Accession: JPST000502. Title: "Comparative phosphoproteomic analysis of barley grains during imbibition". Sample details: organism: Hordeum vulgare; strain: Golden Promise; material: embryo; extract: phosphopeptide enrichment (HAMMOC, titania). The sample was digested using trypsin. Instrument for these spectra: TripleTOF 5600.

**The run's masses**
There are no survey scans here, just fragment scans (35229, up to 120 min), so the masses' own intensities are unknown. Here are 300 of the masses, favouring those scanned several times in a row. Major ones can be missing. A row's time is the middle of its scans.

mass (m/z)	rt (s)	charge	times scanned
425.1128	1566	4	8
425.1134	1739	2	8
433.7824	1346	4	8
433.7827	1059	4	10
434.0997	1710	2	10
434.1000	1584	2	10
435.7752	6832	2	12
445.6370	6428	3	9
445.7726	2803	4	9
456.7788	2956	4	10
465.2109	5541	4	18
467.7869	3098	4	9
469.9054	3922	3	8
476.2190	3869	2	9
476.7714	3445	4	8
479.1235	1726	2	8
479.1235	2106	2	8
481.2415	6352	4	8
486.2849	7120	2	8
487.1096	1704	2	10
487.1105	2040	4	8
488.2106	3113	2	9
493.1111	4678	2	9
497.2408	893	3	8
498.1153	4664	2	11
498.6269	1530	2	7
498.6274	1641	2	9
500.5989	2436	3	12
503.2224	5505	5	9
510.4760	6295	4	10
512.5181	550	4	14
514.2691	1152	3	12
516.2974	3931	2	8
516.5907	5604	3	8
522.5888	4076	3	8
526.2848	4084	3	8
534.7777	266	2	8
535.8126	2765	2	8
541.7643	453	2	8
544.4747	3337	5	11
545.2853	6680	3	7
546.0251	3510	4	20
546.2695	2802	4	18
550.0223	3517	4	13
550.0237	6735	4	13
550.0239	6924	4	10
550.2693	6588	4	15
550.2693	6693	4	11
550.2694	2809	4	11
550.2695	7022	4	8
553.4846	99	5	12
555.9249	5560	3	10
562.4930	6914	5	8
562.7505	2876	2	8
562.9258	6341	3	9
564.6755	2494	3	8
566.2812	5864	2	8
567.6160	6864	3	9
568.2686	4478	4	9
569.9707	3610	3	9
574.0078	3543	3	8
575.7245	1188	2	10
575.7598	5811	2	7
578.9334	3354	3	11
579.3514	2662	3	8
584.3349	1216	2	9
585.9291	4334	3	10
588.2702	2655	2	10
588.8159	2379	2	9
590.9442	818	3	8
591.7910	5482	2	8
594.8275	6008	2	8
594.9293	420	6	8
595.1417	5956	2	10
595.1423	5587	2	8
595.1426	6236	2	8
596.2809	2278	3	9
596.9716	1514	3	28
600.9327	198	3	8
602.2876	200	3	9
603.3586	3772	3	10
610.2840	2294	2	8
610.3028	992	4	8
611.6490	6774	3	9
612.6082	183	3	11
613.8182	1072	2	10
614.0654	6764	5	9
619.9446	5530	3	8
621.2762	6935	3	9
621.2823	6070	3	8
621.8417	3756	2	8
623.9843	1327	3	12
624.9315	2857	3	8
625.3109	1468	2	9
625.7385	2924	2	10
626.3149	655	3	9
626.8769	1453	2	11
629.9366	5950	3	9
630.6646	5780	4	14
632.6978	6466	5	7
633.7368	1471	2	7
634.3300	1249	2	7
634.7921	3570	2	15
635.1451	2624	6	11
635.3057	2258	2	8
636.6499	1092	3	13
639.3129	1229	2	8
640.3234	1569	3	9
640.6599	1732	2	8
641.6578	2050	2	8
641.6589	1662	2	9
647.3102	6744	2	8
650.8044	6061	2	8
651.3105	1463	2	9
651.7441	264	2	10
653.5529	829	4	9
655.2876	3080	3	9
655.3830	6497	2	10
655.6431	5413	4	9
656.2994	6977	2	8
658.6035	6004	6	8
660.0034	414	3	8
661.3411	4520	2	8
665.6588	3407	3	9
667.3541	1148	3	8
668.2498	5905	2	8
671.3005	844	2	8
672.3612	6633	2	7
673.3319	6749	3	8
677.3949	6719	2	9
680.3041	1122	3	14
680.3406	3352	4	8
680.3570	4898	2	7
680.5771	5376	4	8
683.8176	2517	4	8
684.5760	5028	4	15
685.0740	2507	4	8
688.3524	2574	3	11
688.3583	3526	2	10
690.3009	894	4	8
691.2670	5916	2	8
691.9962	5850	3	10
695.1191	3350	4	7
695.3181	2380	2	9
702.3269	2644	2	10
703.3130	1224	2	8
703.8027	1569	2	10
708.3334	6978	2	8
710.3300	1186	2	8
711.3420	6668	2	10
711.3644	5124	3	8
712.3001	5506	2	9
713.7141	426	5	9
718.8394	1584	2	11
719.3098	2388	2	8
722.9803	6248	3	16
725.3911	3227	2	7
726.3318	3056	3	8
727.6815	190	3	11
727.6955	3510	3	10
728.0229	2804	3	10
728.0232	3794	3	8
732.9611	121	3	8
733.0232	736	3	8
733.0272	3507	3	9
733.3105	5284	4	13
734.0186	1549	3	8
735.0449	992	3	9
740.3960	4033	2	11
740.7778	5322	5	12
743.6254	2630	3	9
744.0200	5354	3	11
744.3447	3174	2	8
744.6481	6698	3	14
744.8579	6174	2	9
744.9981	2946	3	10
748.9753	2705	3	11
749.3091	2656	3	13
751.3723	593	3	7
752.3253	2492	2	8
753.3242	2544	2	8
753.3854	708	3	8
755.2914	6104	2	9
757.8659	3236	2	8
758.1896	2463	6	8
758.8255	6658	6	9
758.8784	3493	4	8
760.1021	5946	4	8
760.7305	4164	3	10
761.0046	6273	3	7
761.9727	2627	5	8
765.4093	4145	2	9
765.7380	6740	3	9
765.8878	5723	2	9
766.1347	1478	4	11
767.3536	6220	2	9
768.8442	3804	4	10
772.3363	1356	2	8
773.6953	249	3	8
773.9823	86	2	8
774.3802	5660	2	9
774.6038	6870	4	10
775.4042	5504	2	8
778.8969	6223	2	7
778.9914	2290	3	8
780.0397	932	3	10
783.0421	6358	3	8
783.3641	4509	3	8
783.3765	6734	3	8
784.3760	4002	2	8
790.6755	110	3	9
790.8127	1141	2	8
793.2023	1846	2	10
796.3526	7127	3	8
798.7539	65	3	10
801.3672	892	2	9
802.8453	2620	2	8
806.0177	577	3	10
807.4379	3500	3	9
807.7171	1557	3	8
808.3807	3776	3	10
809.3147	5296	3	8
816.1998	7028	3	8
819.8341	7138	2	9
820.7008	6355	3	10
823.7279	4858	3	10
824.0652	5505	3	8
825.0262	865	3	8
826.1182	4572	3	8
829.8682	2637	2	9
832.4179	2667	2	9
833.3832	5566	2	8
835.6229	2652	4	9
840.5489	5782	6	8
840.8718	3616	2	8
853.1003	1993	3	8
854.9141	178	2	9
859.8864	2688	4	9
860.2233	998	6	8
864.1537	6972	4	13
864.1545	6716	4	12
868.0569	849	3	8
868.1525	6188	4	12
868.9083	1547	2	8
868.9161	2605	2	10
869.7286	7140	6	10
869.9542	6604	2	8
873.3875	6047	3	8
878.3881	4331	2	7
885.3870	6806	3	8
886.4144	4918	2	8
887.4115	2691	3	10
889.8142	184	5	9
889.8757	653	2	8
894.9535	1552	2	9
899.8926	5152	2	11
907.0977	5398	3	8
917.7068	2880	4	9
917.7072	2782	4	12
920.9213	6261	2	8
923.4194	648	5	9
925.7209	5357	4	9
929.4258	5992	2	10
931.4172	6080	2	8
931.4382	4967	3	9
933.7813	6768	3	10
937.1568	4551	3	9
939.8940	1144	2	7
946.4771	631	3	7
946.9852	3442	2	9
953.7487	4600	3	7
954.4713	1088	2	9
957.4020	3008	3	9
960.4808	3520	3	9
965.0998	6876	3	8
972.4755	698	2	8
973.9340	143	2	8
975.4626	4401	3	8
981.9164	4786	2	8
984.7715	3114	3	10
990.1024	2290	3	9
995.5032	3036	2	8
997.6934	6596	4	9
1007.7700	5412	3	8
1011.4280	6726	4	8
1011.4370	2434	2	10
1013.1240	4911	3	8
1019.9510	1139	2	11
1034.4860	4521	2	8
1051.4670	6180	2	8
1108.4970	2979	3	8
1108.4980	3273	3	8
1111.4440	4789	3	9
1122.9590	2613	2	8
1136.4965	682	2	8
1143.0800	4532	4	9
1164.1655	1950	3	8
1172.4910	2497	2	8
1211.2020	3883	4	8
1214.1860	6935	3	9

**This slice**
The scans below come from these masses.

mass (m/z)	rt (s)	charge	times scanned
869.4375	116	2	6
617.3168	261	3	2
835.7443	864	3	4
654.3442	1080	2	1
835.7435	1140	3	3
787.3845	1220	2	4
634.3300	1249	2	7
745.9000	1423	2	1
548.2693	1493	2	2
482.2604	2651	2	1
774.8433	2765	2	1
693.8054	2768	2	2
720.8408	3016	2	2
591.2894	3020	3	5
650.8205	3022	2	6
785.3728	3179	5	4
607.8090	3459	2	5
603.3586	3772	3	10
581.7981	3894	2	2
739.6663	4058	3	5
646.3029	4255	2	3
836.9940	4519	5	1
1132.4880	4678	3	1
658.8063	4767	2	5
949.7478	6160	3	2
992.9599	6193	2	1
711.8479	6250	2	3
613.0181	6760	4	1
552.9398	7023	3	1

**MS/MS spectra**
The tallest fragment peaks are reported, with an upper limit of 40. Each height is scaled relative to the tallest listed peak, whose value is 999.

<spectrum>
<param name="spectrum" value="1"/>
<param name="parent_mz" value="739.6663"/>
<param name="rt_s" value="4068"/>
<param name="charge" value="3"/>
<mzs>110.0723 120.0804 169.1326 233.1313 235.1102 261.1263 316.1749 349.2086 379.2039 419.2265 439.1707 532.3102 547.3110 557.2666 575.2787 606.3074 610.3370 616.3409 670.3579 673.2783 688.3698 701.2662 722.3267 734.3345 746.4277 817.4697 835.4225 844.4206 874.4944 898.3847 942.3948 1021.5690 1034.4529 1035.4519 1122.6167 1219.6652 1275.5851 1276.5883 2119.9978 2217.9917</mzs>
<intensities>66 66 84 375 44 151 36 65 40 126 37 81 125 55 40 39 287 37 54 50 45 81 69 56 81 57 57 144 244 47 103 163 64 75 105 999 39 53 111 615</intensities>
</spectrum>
Annotated peaks: {"y8-H3PO4": 844.42, "y5": 547.31, "y8": 942.39, "b5": 701.27, "y17 2+": 1035.45, "Imm-H": 110.07, "Imm-F": 120.08, "y3": 349.21, "b8": 1034.45, "b10 isotope": 1276.59, "a2": 235.11, "b10": 1275.59, "y6-H3PO4": 616.34}
Best candidate: FDWDHPVHLQPMS(+79.97)PTTTK
Assignment confidence: 0.90

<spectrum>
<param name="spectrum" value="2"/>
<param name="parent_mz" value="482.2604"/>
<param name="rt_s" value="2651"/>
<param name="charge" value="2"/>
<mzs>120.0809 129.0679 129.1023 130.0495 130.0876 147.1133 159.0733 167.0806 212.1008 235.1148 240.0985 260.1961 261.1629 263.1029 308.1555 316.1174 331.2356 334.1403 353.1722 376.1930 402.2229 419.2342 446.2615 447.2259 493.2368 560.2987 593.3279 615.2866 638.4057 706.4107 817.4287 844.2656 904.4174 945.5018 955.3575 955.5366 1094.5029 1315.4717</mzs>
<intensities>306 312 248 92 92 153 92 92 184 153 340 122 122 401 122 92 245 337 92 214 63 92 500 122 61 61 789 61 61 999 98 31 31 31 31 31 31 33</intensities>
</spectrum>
Annotated peaks: {"y6": 706.41, "y5": 593.33, "y4": 446.26, "internal-FD": 263.10, "b2-H2O": 240.10, "internal-FDA": 334.14, "Imm-F": 120.08, "y1-H2O": 129.10, "y3": 331.24, "y1": 147.11, "y2": 260.20, "internal-LFDA": 447.23, "y1-NH3": 130.09, "b5-H2O": 615.29}
Best candidate: EQLFDALK
Assignment confidence: 0.99

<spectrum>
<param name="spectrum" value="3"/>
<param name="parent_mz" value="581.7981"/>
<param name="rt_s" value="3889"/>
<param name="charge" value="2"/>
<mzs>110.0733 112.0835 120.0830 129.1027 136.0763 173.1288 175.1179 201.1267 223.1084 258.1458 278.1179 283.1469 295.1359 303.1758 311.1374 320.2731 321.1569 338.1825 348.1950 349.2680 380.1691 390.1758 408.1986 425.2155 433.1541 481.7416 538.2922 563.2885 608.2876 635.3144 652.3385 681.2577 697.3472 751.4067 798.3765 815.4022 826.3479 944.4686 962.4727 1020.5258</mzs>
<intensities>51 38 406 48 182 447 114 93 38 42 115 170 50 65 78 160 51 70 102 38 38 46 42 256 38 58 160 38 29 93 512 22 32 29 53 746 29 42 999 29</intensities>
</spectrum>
Annotated peaks: {"y7": 962.47, "y6": 815.40, "y5": 652.34, "a2": 173.13, "Imm-F": 120.08, "y3": 425.22, "Imm-Y": 136.08, "y4": 538.29, "y1": 175.12, "b3": 348.20, "b2": 201.13, "y5-NH3": 635.31, "internal-FY": 311.14, "y2": 338.18, "y7 2+": 481.74, "y6-NH3": 798.38, "y2-NH3": 321.16, "y7-H2O": 944.47, "y6 2+": 408.20}
Best candidate: SLFYNLSYR
Assignment confidence: 0.98

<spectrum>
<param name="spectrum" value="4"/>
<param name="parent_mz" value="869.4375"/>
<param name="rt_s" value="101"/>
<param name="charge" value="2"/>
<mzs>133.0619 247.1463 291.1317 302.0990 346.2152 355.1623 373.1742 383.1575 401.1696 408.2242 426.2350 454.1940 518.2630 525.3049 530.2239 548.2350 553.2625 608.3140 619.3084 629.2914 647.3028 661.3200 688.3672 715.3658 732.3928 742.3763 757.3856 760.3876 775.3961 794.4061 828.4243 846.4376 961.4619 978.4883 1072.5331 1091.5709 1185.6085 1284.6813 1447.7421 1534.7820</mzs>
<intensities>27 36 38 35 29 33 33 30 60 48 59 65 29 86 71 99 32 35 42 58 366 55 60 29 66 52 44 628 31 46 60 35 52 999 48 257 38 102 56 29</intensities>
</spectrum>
Annotated peaks: no ion series assigned
Best candidate: no reliable match

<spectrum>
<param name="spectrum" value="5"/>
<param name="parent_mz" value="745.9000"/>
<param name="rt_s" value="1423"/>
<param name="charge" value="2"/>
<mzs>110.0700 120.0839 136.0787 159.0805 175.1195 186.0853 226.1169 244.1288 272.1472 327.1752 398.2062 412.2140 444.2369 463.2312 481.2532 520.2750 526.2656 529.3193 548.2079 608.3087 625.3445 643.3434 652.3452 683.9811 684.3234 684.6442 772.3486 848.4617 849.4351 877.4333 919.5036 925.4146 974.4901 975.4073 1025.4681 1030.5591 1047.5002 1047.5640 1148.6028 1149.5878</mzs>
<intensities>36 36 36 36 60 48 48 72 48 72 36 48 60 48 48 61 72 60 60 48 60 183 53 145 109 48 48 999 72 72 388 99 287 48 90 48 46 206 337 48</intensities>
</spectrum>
Annotated peaks: {"y8": 848.46, "y9": 919.50, "y11": 1148.60, "y10": 1047.56, "b7": 643.34, "b3": 244.13, "y1": 175.12, "y6": 652.35, "b3-H2O": 226.12, "y4-NH3": 463.23, "internal-TQAP": 398.21}
Best candidate: GVSVTQAPVTATGFR
Assignment confidence: 0.99

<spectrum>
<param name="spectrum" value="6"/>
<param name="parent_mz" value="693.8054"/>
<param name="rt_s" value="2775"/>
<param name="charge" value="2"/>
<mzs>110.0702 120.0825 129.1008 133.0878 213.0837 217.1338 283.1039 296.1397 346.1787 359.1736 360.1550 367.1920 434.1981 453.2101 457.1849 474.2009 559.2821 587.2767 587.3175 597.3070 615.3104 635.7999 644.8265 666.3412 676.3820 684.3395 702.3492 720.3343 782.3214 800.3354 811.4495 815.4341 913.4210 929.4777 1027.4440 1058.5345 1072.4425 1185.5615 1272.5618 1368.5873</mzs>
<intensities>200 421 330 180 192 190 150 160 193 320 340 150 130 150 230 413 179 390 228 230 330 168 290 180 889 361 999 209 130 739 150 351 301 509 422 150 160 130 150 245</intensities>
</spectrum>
Annotated peaks: {"y7-H3PO4": 702.35, "y7": 800.34, "y9-H3PO4": 929.48, "y9": 1027.44, "Imm-F": 120.08, "b4": 474.20, "b5": 587.28, "y8-H3PO4": 815.43, "b3": 360.16, "y6-H3PO4": 615.31, "y8": 913.42, "precursor-H3PO4 2+": 644.83, "y3": 346.18, "b2": 213.08, "a5": 559.28, "y7-H2O": 782.32}
Best candidate: DPFNLSSS(+79.97)INGR
Assignment confidence: 0.60
Other contenders: DPFNLSS(+79.97)SINGR - 0.40
Localization is not certain.

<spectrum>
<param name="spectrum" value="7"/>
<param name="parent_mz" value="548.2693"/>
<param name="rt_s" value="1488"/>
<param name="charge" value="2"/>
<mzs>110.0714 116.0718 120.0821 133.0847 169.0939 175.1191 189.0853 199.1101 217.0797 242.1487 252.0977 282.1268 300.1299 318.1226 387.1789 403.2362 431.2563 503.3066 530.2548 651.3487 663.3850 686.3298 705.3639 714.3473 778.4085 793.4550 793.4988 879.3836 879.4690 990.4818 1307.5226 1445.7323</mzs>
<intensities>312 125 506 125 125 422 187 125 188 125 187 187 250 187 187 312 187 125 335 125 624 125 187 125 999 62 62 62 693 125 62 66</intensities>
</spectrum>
Annotated peaks: {"y6": 778.41, "y7": 879.47, "y5": 663.39, "Imm-F": 120.08, "y1": 175.12, "y3": 403.24, "b2": 217.08, "a2": 189.09}
Best candidate: DTTDLFVER
Assignment confidence: 0.99

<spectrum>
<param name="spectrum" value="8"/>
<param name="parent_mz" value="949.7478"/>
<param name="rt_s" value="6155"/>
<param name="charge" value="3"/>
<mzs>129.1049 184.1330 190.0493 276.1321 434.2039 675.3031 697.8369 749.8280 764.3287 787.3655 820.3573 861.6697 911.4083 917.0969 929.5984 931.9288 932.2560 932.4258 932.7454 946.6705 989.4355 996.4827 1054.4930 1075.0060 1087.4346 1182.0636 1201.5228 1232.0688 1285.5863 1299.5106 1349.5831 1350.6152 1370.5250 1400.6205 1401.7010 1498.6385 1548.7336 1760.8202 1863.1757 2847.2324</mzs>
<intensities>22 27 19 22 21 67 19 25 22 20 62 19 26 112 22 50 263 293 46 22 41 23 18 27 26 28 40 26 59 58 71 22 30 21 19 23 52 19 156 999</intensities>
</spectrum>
Annotated peaks: {"precursor": 2847.23, "precursor-H3PO4 3+": 917.10, "y12": 1349.58, "y12 2+": 675.30, "b13": 1299.51, "y14": 1548.73, "b11-H3PO4": 989.44, "b13-H3PO4": 1201.52, "b14": 1370.53, "b11": 1087.43, "b15 2+": 749.83, "b15": 1498.64, "b3": 276.13, "b9": 764.33, "b5": 434.20, "y16": 1760.82}
Best candidate: AFGASSAGDRS(+79.97)PDAKPM(+15.99)GLDAQTSEER
Assignment confidence: 0.80
Other contenders: AFGASS(+79.97)AGDRSPDAKPM(+15.99)GLDAQTSEER - 0.05
Localization is not certain.

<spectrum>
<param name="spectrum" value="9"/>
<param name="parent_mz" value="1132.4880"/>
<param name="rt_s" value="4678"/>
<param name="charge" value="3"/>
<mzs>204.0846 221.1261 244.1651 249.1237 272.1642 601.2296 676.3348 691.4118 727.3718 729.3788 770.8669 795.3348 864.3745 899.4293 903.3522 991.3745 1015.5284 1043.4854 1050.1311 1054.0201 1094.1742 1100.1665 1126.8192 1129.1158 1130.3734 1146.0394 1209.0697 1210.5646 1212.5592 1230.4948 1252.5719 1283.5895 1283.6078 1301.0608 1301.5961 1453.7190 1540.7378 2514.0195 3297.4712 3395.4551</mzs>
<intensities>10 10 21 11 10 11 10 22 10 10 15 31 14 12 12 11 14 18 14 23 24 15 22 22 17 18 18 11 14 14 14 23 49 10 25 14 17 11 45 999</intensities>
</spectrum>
Annotated peaks: {"precursor": 3395.46, "b7": 795.33, "y12": 1283.59, "y6": 691.41, "precursor-NH3 3+": 1126.82, "y2": 244.17, "y22 2+": 1043.49, "y15": 1540.74, "y15 2+": 770.87, "y14": 1453.72, "y18 2+": 899.43, "b2": 249.12, "y27 2+": 1301.06, "a2": 221.13}
Best candidate: TFGDM(+15.99)NISGS(+79.97)GFGSGSSGLSGIGADM(+15.99)DSFATKPK
Assignment confidence: 0.35
Other contenders: TFGDM(+15.99)NIS(+79.97)GSGFGSGSSGLSGIGADM(+15.99)DSFATKPK - 0.35; TFGDM(+15.99)NISGSGFGS(+79.97)GSSGLSGIGADM(+15.99)DSFATKPK - 0.10; TFGDM(+15.99)NISGSGFGSGS(+79.97)SGLSGIGADM(+15.99)DSFATKPK - 0.10
Localization is not certain.

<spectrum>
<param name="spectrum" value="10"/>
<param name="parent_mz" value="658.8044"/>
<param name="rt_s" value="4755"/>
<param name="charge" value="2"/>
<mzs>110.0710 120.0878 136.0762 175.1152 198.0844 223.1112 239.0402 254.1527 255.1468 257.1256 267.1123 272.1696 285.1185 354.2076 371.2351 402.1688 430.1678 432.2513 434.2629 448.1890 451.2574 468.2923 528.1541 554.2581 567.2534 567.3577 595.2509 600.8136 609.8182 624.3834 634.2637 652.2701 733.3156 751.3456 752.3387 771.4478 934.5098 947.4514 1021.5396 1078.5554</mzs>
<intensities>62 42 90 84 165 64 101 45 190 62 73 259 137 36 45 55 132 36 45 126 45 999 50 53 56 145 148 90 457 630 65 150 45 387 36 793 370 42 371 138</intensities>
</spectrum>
Annotated peaks: {"y4": 468.29, "y7": 771.45, "y6": 624.38, "precursor-H3PO4 2+": 609.82, "b8-H3PO4": 751.35, "y9": 1021.54, "y8": 934.51, "y2": 272.17, "y2-NH3": 255.15, "b3-H3PO4": 198.08, "b7-H3PO4": 652.27, "b6-H3PO4": 595.25, "y5": 567.36, "y10": 1078.56, "b4-H3PO4": 285.12, "b5-H3PO4": 448.19, "b2": 239.04, "Imm-Y": 136.08, "y1": 175.12, "b5-H2O": 528.15, "y3": 371.24, "y4-NH3": 451.26, "b10-H3PO4": 947.45, "y3-NH3": 354.21}
Best candidate: S(+79.97)AGSYFGVPVPR
Assignment confidence: 0.99

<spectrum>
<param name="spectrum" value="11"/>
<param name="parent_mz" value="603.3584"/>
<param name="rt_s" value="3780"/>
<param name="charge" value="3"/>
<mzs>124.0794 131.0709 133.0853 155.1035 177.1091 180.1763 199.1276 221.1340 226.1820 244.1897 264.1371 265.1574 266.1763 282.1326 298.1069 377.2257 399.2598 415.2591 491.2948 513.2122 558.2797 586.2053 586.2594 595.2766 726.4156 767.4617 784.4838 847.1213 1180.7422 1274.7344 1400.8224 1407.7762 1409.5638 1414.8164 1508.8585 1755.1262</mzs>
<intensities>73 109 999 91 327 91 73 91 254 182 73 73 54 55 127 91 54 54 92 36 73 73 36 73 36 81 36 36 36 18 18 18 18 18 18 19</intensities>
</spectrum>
Annotated peaks: no ion series assigned
Best candidate: none found

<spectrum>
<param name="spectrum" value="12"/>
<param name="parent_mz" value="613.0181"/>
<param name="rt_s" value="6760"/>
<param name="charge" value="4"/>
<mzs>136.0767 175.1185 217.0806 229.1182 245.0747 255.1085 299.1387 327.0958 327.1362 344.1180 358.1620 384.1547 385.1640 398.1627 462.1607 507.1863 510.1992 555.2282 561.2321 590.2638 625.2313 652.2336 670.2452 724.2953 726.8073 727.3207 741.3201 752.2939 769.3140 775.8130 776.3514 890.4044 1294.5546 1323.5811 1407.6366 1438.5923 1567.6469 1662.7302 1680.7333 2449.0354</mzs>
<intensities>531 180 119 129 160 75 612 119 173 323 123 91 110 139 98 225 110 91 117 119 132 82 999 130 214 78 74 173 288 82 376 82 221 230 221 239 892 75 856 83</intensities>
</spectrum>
Annotated peaks: {"b6": 670.25, "y10": 1567.65, "y11": 1680.73, "a2": 299.14, "Imm-Y": 136.08, "internal-GGND": 344.12, "b7": 769.31, "y8": 1323.58, "y9 2+": 726.81, "y1": 175.12, "b2": 327.14, "b7-NH3": 752.29, "internal-DE": 245.07, "internal-ID": 229.12, "internal-IDE": 358.16, "internal-DE-CO": 217.08, "b3": 384.15, "precursor": 2449.04, "b6-H2O": 652.23, "y10-NH3 2+": 775.81, "y12 2+": 890.40, "y11-H2O": 1662.73, "a7": 741.32}
Best candidate: YYGGNDVIDEIENLC(+305.07)RDR
Assignment confidence: 0.80

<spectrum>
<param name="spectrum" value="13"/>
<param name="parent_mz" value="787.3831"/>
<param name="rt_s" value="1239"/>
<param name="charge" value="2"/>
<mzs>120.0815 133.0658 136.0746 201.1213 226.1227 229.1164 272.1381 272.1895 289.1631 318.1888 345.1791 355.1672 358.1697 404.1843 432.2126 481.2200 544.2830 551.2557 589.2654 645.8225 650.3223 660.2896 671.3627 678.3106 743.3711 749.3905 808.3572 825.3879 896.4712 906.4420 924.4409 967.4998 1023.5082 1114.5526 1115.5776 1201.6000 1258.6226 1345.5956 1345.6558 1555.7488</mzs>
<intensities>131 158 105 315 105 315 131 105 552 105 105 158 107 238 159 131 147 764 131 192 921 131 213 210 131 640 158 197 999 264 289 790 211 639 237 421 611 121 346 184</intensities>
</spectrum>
Annotated peaks: {"y7": 896.47, "y5": 650.32, "y8": 967.50, "y4": 551.26, "y6": 749.39, "y9": 1114.55, "y11": 1258.62, "y2": 289.16, "y10": 1201.60, "y12": 1345.66, "a2": 201.12, "b2": 229.12, "b9": 924.44, "b9-H2O": 906.44, "y3": 404.18, "b10": 1023.51, "b7": 678.31, "b8": 825.39, "b4-H2O": 355.17, "Imm-F": 120.08, "y2-NH3": 272.14, "b6-H2O": 589.27, "b7-H2O": 660.29, "internal-LSGS": 345.18}
Best candidate: DLSGSFAFVVFDNR
Assignment confidence: 0.99

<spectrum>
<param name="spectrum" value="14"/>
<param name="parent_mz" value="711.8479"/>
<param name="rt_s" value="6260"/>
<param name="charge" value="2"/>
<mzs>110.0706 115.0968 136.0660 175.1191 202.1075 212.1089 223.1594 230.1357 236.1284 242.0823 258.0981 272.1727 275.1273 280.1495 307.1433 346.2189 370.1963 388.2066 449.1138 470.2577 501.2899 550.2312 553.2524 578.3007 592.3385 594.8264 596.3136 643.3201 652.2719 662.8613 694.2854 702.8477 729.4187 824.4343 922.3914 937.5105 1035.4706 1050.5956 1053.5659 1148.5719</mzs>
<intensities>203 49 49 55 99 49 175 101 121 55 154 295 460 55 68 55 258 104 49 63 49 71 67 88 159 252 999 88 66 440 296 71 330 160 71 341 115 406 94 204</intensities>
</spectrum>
Annotated peaks: {"y6-H3PO4": 596.31, "b2": 275.13, "precursor-H3PO4 2+": 662.86, "y10-H3PO4": 1050.60, "y9-H3PO4": 937.51, "b6": 729.42, "y6": 694.29, "y2": 272.17, "b3-H2O": 370.20, "y10": 1148.57, "Imm-H": 110.07, "y8-H3PO4": 824.43, "y9": 1035.47, "b3": 388.21, "b10-H3PO4": 1053.57, "y11 2+": 643.32, "precursor-H2O 2+": 702.85, "y8": 922.39, "y1": 175.12, "b4": 501.29}
Best candidate: HHILLDPSAS(+79.97)PR
Assignment confidence: 0.85
Other contenders: HHILLDPS(+79.97)ASPR - 0.10
Localization is not certain.

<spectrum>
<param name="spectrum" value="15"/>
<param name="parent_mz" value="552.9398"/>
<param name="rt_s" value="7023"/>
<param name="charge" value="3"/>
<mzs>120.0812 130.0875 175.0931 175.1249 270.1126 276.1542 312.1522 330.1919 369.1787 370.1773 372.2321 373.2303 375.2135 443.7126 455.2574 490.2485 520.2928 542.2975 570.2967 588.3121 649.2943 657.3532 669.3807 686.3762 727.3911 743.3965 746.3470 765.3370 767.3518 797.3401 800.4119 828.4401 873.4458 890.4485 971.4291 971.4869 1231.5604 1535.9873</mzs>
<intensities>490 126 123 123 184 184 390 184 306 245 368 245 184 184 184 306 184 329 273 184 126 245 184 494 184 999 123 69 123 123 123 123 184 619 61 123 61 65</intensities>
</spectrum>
Annotated peaks: {"y7": 743.40, "y8": 890.45, "y6": 686.38, "Imm-F": 120.08, "internal-PVD": 312.15, "b3": 372.23, "y4": 490.25, "b5-H3PO4": 570.30, "y2": 276.15, "b6-H3PO4": 669.38, "b8-H3PO4": 873.45, "y1-NH3": 130.09, "b6": 767.35, "b8": 971.43}
Best candidate: RSKS(+79.97)EVFGPVDVEK
Assignment confidence: 0.85
Other contenders: RS(+79.97)KSEVFGPVDVEK - 0.15
Localization is not certain.

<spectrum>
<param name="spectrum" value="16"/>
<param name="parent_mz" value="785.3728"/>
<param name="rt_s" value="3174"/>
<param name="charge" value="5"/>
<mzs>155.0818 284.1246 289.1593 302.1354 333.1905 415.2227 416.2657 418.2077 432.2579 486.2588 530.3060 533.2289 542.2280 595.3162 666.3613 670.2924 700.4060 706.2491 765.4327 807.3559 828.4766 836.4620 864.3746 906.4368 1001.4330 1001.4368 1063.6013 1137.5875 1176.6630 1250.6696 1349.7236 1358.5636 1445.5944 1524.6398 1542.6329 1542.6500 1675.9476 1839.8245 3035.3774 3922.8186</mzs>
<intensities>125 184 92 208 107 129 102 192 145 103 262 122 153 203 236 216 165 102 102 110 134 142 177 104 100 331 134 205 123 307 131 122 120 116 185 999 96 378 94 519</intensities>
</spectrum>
Annotated peaks: {"y16": 1542.65, "precursor": 3922.82, "y19": 1839.82, "b13": 1250.67, "b14-H2O 2+": 666.36, "y6": 670.29, "b3": 302.14, "b12": 1137.59, "y4": 418.21, "b3-H2O": 284.12, "y8": 864.37, "b14": 1349.72, "b4": 415.22, "b2-H2O": 155.08, "y14": 1358.56, "y5": 533.23, "y15": 1445.59, "y16-H2O": 1524.64, "y7": 807.36, "b5": 486.26, "y9": 1001.43, "b17": 1675.95, "y3": 289.16}
Best candidate: ATEIAIVTHGSGIVQVVC(+305.07)PSIPSGAGGDHGHHDEGGR
Assignment confidence: 0.85

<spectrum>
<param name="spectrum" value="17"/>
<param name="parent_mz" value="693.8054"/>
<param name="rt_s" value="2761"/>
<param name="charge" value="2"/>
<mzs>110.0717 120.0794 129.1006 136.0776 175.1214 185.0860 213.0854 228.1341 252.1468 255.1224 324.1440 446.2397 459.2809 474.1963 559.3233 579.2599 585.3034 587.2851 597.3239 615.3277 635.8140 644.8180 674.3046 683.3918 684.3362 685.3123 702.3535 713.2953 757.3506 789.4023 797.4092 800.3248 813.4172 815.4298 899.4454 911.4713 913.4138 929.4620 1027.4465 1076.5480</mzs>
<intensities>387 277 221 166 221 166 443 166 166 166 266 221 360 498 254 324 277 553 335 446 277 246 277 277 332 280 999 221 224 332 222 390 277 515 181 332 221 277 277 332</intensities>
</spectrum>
Annotated peaks: {"y7-H3PO4": 702.35, "b5": 587.29, "y8-H3PO4": 815.43, "b4": 474.20, "y6-H3PO4": 615.33, "b2": 213.09, "y7": 800.32, "y10-H3PO4": 1076.55, "y10-NH3 2+": 579.26, "Imm-F": 120.08, "b6": 674.30, "y9-H3PO4": 929.46, "y9": 1027.45, "precursor-H3PO4 2+": 644.82, "y1": 175.12, "y6": 713.30, "y8": 913.41, "internal-NL": 228.13}
Best candidate: DPFNLSSS(+79.97)INGR
Assignment confidence: 0.60
Other contenders: DPFNLSS(+79.97)SINGR - 0.40
Localization is not certain.

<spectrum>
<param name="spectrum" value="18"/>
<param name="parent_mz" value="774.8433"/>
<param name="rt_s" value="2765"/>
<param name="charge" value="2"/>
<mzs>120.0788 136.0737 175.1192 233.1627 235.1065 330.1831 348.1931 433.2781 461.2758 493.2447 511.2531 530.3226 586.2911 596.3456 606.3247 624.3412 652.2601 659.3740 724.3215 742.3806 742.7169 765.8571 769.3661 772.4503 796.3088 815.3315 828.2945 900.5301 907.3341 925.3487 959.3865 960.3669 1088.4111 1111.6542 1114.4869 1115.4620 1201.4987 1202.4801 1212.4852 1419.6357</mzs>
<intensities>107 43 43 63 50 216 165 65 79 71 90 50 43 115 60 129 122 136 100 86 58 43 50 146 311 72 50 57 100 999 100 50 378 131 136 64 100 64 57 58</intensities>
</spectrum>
Annotated peaks: {"y6": 925.35, "y7": 1088.41, "b3-H2O": 330.18, "b3": 348.19, "b5": 624.34, "a5": 596.35, "Imm-F": 120.08, "y8": 1201.50, "y6-H2O": 907.33, "internal-SFLY": 511.25, "b4": 461.28, "a4": 433.28, "b5-H2O": 606.32, "y5": 828.29, "internal-SF": 235.11, "Imm-Y": 136.07, "y1": 175.12}
Best candidate: LSFLYPSC(+305.07)TGR
Assignment confidence: 0.85

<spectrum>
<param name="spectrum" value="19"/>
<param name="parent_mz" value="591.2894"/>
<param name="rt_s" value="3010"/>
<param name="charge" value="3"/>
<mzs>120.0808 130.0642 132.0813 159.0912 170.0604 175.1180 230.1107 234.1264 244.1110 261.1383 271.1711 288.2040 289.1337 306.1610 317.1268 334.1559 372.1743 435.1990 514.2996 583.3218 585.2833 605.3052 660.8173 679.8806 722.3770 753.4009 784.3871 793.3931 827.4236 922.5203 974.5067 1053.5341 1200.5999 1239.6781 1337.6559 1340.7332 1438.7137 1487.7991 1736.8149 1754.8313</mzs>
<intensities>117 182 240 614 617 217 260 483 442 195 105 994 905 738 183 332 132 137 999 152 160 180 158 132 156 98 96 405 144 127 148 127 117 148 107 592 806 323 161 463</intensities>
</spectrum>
Annotated peaks: {"y4": 514.30, "y2": 288.20, "y12": 1438.71, "a2": 306.16, "Imm-W": 159.09, "y12-H3PO4": 1340.73, "y13 2+": 793.39, "b2": 334.16, "y13-H3PO4": 1487.80, "y1": 175.12, "y10 2+": 605.31, "precursor-H2O 3+": 585.28, "y11-NH3 2+": 660.82, "y5-H3PO4": 583.32, "y11-H3PO4": 1239.68, "b3": 435.20, "Imm-F": 120.08, "y11": 1337.66, "y13-H2O 2+": 784.39}
Best candidate: WFTQTASLRS(+79.97)PEIR
Assignment confidence: 0.90

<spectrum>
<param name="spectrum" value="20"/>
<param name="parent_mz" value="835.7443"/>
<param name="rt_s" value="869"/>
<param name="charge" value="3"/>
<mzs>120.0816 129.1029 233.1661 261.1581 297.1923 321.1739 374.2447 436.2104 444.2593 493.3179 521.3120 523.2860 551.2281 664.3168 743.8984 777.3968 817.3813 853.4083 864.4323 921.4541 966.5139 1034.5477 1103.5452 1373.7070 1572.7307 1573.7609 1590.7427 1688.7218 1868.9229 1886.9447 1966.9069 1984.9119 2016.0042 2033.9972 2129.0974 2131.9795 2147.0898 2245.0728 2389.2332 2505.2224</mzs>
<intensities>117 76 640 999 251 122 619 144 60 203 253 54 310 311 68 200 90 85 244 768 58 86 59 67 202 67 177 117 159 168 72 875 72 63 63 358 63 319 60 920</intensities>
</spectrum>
Annotated peaks: {"b2": 261.16, "precursor": 2505.22, "y19": 1984.91, "y9": 921.45, "a2": 233.17, "b3": 374.24, "y20": 2131.98, "y21": 2245.07, "y6": 664.32, "y5": 551.23, "b4": 521.31, "internal-PAK": 297.19, "y8": 864.43, "a4": 493.32, "y7": 777.40, "y16-H3PO4": 1590.74, "y19-H3PO4": 1886.94, "y4": 436.21, "y3": 321.17, "y16": 1688.72, "Imm-F": 120.08, "y10": 1034.55, "y1-H2O": 129.10, "y19-H2O": 1966.91, "b14-H3PO4 2+": 743.90, "b13-H3PO4": 1373.71, "y20-H3PO4": 2034.00, "y21-H3PO4": 2147.09, "internal-FPAK": 444.26, "y11-H2O": 1103.55, "internal-PAKPE": 523.29}
Best candidate: LFLFPAKPESS(+79.97)SSLGSLLDDSSK
Assignment confidence: 0.25
Other contenders: LFLFPAKPES(+79.97)SSSLGSLLDDSSK - 0.25; LFLFPAKPESSSS(+79.97)LGSLLDDSSK - 0.25; LFLFPAKPESSS(+79.97)SLGSLLDDSSK - 0.25
Localization is not certain.

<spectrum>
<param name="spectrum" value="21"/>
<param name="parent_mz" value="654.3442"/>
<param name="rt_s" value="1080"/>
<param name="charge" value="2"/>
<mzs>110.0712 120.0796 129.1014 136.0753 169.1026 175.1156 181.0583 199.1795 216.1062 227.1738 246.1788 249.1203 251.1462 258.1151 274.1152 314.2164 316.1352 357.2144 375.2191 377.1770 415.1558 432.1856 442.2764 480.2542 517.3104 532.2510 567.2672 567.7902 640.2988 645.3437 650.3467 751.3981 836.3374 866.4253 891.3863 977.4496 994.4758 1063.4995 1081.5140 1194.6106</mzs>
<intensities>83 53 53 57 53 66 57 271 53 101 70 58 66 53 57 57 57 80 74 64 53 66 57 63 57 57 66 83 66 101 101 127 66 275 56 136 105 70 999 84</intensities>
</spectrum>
Annotated peaks: {"y9": 1081.51, "y7": 866.43, "a2": 199.18, "y8-NH3": 977.45, "y6": 751.40, "y8": 994.48, "b2": 227.17, "precursor-H2O 2+": 645.34, "y5": 650.35, "y10": 1194.61, "y3-H2O": 357.21, "y3": 375.22, "y2": 246.18, "y9-H2O": 1063.50, "internal-TFQ": 377.18, "internal-TF": 249.12, "y9-H2O 2+": 532.25, "Imm-F": 120.08, "y1-H2O": 129.10}
Best candidate: LLSQDTFQEVK
Assignment confidence: 0.99

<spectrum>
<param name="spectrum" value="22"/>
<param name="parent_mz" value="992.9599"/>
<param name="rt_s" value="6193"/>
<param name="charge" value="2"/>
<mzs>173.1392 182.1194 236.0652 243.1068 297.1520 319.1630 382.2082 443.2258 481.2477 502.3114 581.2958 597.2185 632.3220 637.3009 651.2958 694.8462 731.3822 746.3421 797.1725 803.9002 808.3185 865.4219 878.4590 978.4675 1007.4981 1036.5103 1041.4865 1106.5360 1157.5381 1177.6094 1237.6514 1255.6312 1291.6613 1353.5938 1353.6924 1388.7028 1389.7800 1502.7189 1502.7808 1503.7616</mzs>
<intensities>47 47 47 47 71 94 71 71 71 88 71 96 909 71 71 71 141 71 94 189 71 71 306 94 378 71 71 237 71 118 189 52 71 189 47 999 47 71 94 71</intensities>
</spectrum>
Annotated peaks: {"y12": 1388.70, "y5": 632.32, "y8": 1007.50, "y7": 878.46, "b12": 1353.59, "y6": 731.38, "y10": 1177.61, "b5": 597.22, "y13": 1502.72, "y11": 1291.66, "internal-PNAV": 382.21, "y12 2+": 694.85, "b7": 808.32, "b12-H3PO4": 1255.63}
Best candidate: T(+79.97)TSLNPNAVEFVPSC(+57.02)LR
Assignment confidence: 0.40
Other contenders: TT(+79.97)SLNPNAVEFVPSC(+57.02)LR - 0.30; TTS(+79.97)LNPNAVEFVPSC(+57.02)LR - 0.25
Localization is not certain.

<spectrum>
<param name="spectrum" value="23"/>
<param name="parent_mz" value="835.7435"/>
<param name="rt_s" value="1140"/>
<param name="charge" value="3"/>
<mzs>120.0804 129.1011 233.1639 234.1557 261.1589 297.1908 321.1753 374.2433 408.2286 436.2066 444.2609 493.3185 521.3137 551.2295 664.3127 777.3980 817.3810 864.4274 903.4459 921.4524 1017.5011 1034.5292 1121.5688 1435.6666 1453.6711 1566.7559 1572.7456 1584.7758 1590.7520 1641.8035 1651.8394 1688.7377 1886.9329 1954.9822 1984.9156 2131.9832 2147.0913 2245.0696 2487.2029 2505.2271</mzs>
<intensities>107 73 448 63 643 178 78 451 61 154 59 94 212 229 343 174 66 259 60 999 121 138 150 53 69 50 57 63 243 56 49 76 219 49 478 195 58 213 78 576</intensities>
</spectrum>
Annotated peaks: {"y9": 921.45, "b2": 261.16, "precursor": 2505.23, "y19": 1984.92, "b3": 374.24, "a2": 233.16, "y6": 664.31, "y8": 864.43, "y16-H3PO4": 1590.75, "y5": 551.23, "y19-H3PO4": 1886.93, "y21": 2245.07, "b4": 521.31, "y20": 2131.98, "internal-PAK": 297.19, "y7": 777.40, "y4": 436.21, "y11": 1121.57, "y10": 1034.53, "y10-NH3": 1017.50, "Imm-F": 120.08, "a4": 493.32, "y3": 321.18, "y16": 1688.74, "y1-H2O": 129.10, "b13-H2O": 1453.67, "b14": 1584.78, "internal-FLF": 408.23, "y9-H2O": 903.45, "internal-FPAK": 444.26, "y21-H3PO4": 2147.09, "b15": 1641.80, "b14-H2O": 1566.76, "b18": 1954.98}
Best candidate: LFLFPAKPES(+79.97)SSSLGSLLDDSSK
Assignment confidence: 0.55
Other contenders: LFLFPAKPESS(+79.97)SSLGSLLDDSSK - 0.30; LFLFPAKPESSS(+79.97)SLGSLLDDSSK - 0.10
Localization is not certain.

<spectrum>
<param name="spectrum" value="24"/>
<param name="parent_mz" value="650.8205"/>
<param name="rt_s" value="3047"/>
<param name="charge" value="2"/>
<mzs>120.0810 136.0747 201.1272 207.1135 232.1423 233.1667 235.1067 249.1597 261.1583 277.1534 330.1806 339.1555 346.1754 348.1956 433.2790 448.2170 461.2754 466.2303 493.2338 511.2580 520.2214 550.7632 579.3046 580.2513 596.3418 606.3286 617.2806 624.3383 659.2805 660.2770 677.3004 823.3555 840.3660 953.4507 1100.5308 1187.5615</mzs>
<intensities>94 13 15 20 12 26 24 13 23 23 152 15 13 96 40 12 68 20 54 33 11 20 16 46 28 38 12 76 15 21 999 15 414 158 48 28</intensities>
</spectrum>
Relative to scan 18, the neutral mass is about 248.05 Da lighter. Recurring here: that scan's b3, b4 and b5. Shifted by that mass: that scan's y5 to 580.25, y6 to 677.30, y7 to 840.37, y8 to 953.45.
Annotated peaks: {"y6": 677.30, "y7": 840.37, "y8": 953.45, "b3-H2O": 330.18, "b3": 348.20, "Imm-F": 120.08, "b5": 624.34, "b4": 461.28, "y9": 1100.53, "y5": 580.25, "a4": 433.28, "b5-H2O": 606.33, "internal-SFLY": 511.26, "a5": 596.34, "y10": 1187.56, "internal-FL-CO": 233.17, "internal-SF": 235.11, "internal-FL": 261.16, "internal-LY": 277.15, "y6-NH3": 660.28, "y9 2+": 550.76, "internal-SF-CO": 207.11, "y6 2+": 339.16, "Imm-Y": 136.07, "internal-LY-CO": 249.16, "y2": 232.14}
Best candidate: LSFLYPSC(+57.02)TGR
Assignment confidence: 0.99

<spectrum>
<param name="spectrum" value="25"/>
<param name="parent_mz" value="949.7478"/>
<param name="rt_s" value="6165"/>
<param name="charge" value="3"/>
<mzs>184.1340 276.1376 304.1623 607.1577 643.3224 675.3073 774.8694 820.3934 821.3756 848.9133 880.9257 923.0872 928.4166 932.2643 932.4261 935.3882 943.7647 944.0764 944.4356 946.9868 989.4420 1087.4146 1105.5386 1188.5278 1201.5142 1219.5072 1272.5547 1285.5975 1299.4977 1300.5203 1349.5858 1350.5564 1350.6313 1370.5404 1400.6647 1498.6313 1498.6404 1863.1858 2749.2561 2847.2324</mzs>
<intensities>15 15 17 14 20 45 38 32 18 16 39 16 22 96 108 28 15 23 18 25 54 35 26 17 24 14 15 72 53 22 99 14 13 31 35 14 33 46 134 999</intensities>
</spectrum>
Annotated peaks: {"precursor": 2847.23, "y12": 1349.59, "y12-CH4SO": 1285.60, "b11-H3PO4": 989.44, "b13": 1299.50, "y12 2+": 675.31, "y16 2+": 880.93, "y14 2+": 774.87, "b11": 1087.41, "b15-H3PO4": 1400.66, "y7": 820.39, "b14": 1370.54, "y8": 935.39, "b13-H3PO4": 1201.51, "precursor-NH3 3+": 944.08, "precursor-CH4SO 3+": 928.42, "y2": 304.16, "y16-CH4SO 2+": 848.91, "b25 2+": 1272.55, "b3": 276.14, "b15": 1498.63}
Best candidate: AFGASSAGDRS(+79.97)PDAKPM(+15.99)GLDAQTSEER
Assignment confidence: 0.50
Other contenders: AFGAS(+79.97)SAGDRSPDAKPM(+15.99)GLDAQTSEER - 0.20; AFGASS(+79.97)AGDRSPDAKPM(+15.99)GLDAQTSEER - 0.15
Localization is not certain.

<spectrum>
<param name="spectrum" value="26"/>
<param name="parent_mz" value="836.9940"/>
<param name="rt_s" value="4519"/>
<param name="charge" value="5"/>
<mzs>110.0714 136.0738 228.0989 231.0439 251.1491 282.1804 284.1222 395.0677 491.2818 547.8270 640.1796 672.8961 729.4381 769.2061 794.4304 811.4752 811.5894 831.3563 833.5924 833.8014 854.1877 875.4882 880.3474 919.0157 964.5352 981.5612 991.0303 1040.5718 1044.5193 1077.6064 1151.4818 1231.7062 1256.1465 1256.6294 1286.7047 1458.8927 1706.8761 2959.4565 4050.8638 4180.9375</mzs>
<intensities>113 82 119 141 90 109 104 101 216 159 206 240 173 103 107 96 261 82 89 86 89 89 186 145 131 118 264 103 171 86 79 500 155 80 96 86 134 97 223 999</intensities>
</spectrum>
Annotated peaks: {"precursor": 4180.94, "y11": 1231.71, "y18 2+": 991.03, "y12 2+": 672.90, "y9 2+": 491.28, "y13 2+": 729.44, "y30 3+": 1044.52, "y10 2+": 547.83, "y24 2+": 1256.15, "y16 2+": 919.02, "y33 2+": 1706.88, "y9-NH3": 964.54, "b3-H2O": 228.10, "y9": 981.56, "Imm-H": 110.07, "internal-PAL": 282.18, "y7-NH3": 794.43, "internal-DPA": 284.12, "y19 2+": 1040.57, "b5": 769.21, "y28": 2959.46, "internal-IH": 251.15, "precursor-NH3 5+": 833.59, "y15 2+": 875.49, "y10-NH3": 1077.61, "Imm-Y": 136.07}
Best candidate: SSAC(+305.07)DPALTAPVDHGGSDDVGSSEYLIHLGIGTPRPQR
Assignment confidence: 0.40

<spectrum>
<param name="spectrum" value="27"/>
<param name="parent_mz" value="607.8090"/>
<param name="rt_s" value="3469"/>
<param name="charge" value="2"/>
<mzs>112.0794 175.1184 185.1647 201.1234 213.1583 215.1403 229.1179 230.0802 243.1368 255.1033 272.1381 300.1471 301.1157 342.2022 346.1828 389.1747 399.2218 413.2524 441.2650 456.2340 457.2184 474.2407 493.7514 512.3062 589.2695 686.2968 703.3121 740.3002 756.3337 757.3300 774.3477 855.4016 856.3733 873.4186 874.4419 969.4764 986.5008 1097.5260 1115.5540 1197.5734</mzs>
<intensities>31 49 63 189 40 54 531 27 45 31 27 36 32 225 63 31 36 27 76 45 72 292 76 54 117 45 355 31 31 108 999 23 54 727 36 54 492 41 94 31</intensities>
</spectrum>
Annotated peaks: {"y7": 774.35, "y8": 873.42, "b2": 229.12, "y9": 986.50, "y6": 703.31, "y4": 474.24, "b3": 342.20, "a2": 201.12, "y5": 589.27, "y7-NH3": 757.33, "y10": 1115.55, "b4": 441.27, "y9 2+": 493.75, "y4-NH3": 457.22, "internal-IV-CO": 185.16, "y3": 346.18, "b5": 512.31, "y9-NH3": 969.48, "y1": 175.12, "y4-H2O": 456.23, "y10-H2O": 1097.53, "internal-IV": 213.16, "internal-AND": 301.12, "y7-H2O": 756.33, "y2-NH3": 272.14, "y8-H2O": 855.40}
Best candidate: VEIVANDQGNR
Assignment confidence: 0.99

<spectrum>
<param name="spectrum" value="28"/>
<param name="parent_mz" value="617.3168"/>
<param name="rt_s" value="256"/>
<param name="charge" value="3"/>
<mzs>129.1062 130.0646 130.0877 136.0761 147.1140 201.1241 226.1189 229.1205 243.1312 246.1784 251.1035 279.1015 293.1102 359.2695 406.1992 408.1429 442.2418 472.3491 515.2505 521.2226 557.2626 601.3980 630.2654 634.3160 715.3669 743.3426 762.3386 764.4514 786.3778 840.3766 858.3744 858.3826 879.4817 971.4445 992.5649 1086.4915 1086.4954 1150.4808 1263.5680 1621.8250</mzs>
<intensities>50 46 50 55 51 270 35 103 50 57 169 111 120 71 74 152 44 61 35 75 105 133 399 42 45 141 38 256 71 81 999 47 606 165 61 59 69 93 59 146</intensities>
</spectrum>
Annotated peaks: {"b7": 858.37, "y7": 879.48, "a2": 201.12, "y6": 764.45, "b8": 971.44, "internal-DYE": 408.14, "y13": 1621.83, "b6": 743.34, "y5": 601.40, "b5": 557.26, "b2": 229.12, "b7-H2O": 840.38, "internal-IDYE": 521.22, "internal-YEL": 406.20, "y3": 359.27, "y8": 992.56, "y4": 472.35, "b9": 1086.49, "y2": 246.18, "Imm-Y": 136.08, "y1": 147.11, "y1-NH3": 130.09, "b4": 442.24}
Best candidate: DLGRDWDIDYELLVK
Assignment confidence: 0.99

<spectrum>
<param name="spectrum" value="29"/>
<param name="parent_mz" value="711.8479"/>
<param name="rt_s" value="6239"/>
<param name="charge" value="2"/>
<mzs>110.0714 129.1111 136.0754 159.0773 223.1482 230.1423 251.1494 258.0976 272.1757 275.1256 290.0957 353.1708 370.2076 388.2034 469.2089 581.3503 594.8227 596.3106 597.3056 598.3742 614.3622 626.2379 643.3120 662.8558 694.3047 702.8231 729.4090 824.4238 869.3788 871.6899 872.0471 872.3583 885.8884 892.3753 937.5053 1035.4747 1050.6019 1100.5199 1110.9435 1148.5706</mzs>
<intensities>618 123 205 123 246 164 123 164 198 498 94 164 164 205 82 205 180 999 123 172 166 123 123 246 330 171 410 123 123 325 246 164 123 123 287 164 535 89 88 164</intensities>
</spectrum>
Same precursor as scan 14 and at about the same time. Shared peaks include scan 14's b2, b3, b6, y2, y9, y10 and y11 2+.
Annotated peaks: {"y6-H3PO4": 596.31, "Imm-H": 110.07, "y10-H3PO4": 1050.60, "b2": 275.13, "b6": 729.41, "y6": 694.30, "y9-H3PO4": 937.51, "precursor-H3PO4 2+": 662.86, "b3": 388.20, "y2": 272.18, "y9": 1035.47, "y10": 1148.57, "internal-SA": 159.08, "internal-HI": 251.15, "y11 2+": 643.31, "y8-H3PO4": 824.42}
Best candidate: HHILLDPSAS(+79.97)PR
Assignment confidence: 0.80
Other contenders: HHILLDPS(+79.97)ASPR - 0.20
Localization is not certain.

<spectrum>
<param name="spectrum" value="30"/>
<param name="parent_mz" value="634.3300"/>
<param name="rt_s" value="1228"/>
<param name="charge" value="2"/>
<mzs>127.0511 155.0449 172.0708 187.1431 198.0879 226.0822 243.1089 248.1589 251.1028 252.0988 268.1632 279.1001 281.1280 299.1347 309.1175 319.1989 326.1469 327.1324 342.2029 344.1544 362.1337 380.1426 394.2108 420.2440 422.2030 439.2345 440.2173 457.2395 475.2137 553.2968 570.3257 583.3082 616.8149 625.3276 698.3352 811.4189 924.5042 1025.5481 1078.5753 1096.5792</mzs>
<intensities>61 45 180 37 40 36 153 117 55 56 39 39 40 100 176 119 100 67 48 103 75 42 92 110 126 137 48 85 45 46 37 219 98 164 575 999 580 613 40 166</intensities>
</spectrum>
Annotated peaks: {"y7": 811.42, "y9": 1025.55, "y8": 924.50, "y6": 698.34, "y5": 583.31, "b2": 172.07, "y10": 1096.58, "precursor-H2O 2+": 625.33, "b3": 243.11, "b5-H2O": 439.23, "y3": 319.20, "y2": 248.16, "y4": 420.24, "b4": 344.15, "b4-H2O": 326.15, "b5": 457.24, "internal-DYT-H2O": 362.13, "b4-NH3": 327.13, "b5-NH3": 440.22, "internal-LLD": 342.20, "b6-NH3": 553.30, "b2-NH3": 155.04, "internal-DYT": 380.14, "y10-H2O": 1078.58, "b6": 570.33, "b3-NH3": 226.08}
Best candidate: GNATLLDYTATK
Assignment confidence: 0.99

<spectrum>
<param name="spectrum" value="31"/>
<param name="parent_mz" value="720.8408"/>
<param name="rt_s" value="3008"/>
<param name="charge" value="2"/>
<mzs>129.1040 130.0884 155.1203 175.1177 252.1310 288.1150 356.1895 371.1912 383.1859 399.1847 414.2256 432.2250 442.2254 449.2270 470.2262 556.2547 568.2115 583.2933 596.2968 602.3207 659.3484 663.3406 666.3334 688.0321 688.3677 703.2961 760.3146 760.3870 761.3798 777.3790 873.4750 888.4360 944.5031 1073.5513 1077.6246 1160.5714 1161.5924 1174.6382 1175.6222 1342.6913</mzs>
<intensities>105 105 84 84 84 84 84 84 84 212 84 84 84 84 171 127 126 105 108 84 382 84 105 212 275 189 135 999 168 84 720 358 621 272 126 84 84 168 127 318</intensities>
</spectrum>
Annotated peaks: {"y7": 760.39, "y8": 873.48, "y9": 944.50, "y6": 659.35, "y10": 1073.55, "b4-H3PO4": 399.18, "b5-H3PO4": 470.23, "b5": 568.21, "b6-H3PO4": 583.29, "y1": 175.12, "internal-SEA": 288.12, "internal-GAVQ": 356.19, "y3": 432.23, "y5": 602.32, "y11": 1160.57}
Best candidate: S(+79.97)LSEAITGAVQER
Assignment confidence: 0.95

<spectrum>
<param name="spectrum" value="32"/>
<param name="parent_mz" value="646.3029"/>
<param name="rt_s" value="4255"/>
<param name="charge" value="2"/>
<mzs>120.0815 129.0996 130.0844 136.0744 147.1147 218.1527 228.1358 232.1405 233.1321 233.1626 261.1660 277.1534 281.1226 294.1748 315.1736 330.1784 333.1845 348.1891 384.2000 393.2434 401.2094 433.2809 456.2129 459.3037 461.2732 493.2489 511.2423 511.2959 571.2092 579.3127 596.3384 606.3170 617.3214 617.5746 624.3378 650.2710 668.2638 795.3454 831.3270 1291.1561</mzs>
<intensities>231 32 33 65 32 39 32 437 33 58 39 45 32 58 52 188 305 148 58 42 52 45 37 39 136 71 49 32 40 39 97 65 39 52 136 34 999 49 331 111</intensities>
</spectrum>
Compared with scan 24, this peptide measures about 9.04 Da lighter. Recurring here: scan 24's b3, b4, b5 and y2. Shifted by that mass: that scan's y5 to 571.21, y6 to 668.26, y7 to 831.33.
Annotated peaks: {"y6": 668.26, "y2": 232.14, "y7": 831.33, "y3": 333.18, "Imm-F": 120.08, "b3-H2O": 330.18, "b3": 348.19, "b4": 461.27, "b5": 624.34, "a5": 596.34, "Imm-Y": 136.07, "b5-H2O": 606.32, "y3-H2O": 315.17, "internal-LY": 277.15, "a4": 433.28, "y5": 571.21}
Best candidate: LSFLYPSC(+47.98)TGR
Assignment confidence: 0.85

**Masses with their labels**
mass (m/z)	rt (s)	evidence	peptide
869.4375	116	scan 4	no label
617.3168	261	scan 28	DLGRDWDIDYELLVK
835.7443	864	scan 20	LFLFPAKPESS(+79.97)SSLGSLLDDSSK (site uncertain)
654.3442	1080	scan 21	LLSQDTFQEVK
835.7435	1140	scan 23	LFLFPAKPES(+79.97)SSSLGSLLDDSSK (site uncertain)
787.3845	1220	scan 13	DLSGSFAFVVFDNR
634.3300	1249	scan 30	GNATLLDYTATK
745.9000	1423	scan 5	GVSVTQAPVTATGFR
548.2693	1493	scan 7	DTTDLFVER
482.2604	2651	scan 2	EQLFDALK
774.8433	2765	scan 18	LSFLYPSC(+305.07)TGR
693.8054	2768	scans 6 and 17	DPFNLSSS(+79.97)INGR (site uncertain)
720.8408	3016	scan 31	S(+79.97)LSEAITGAVQER
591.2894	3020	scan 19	WFTQTASLRS(+79.97)PEIR
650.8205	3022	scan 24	LSFLYPSC(+57.02)TGR
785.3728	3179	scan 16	ATEIAIVTHGSGIVQVVC(+305.07)PSIPSGAGGDHGHHDEGGR
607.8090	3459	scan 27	VEIVANDQGNR
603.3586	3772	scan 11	likely an ethoxylated polymer, in a series with steps of C2H4O
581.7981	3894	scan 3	SLFYNLSYR
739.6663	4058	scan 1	FDWDHPVHLQPMS(+79.97)PTTTK
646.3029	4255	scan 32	LSFLYPSC(+47.98)TGR
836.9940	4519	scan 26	SSAC(+305.07)DPALTAPVDHGGSDDVGSSEYLIHLGIGTPRPQR (only a guess)
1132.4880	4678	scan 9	TFGDM(+15.99)NISGS(+79.97)GFGSGSSGLSGIGADM(+15.99)DSFATKPK (site uncertain)
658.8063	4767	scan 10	S(+79.97)AGSYFGVPVPR
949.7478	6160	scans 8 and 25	AFGASSAGDRS(+79.97)PDAKPM(+15.99)GLDAQTSEER (site uncertain)
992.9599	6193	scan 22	T(+79.97)TSLNPNAVEFVPSC(+57.02)LR (site uncertain)
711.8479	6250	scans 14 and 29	HHILLDPSAS(+79.97)PR (site uncertain)
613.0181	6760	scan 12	YYGGNDVIDEIENLC(+305.07)RDR (uncertain)
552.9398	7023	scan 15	RSKS(+79.97)EVFGPVDVEK (site uncertain)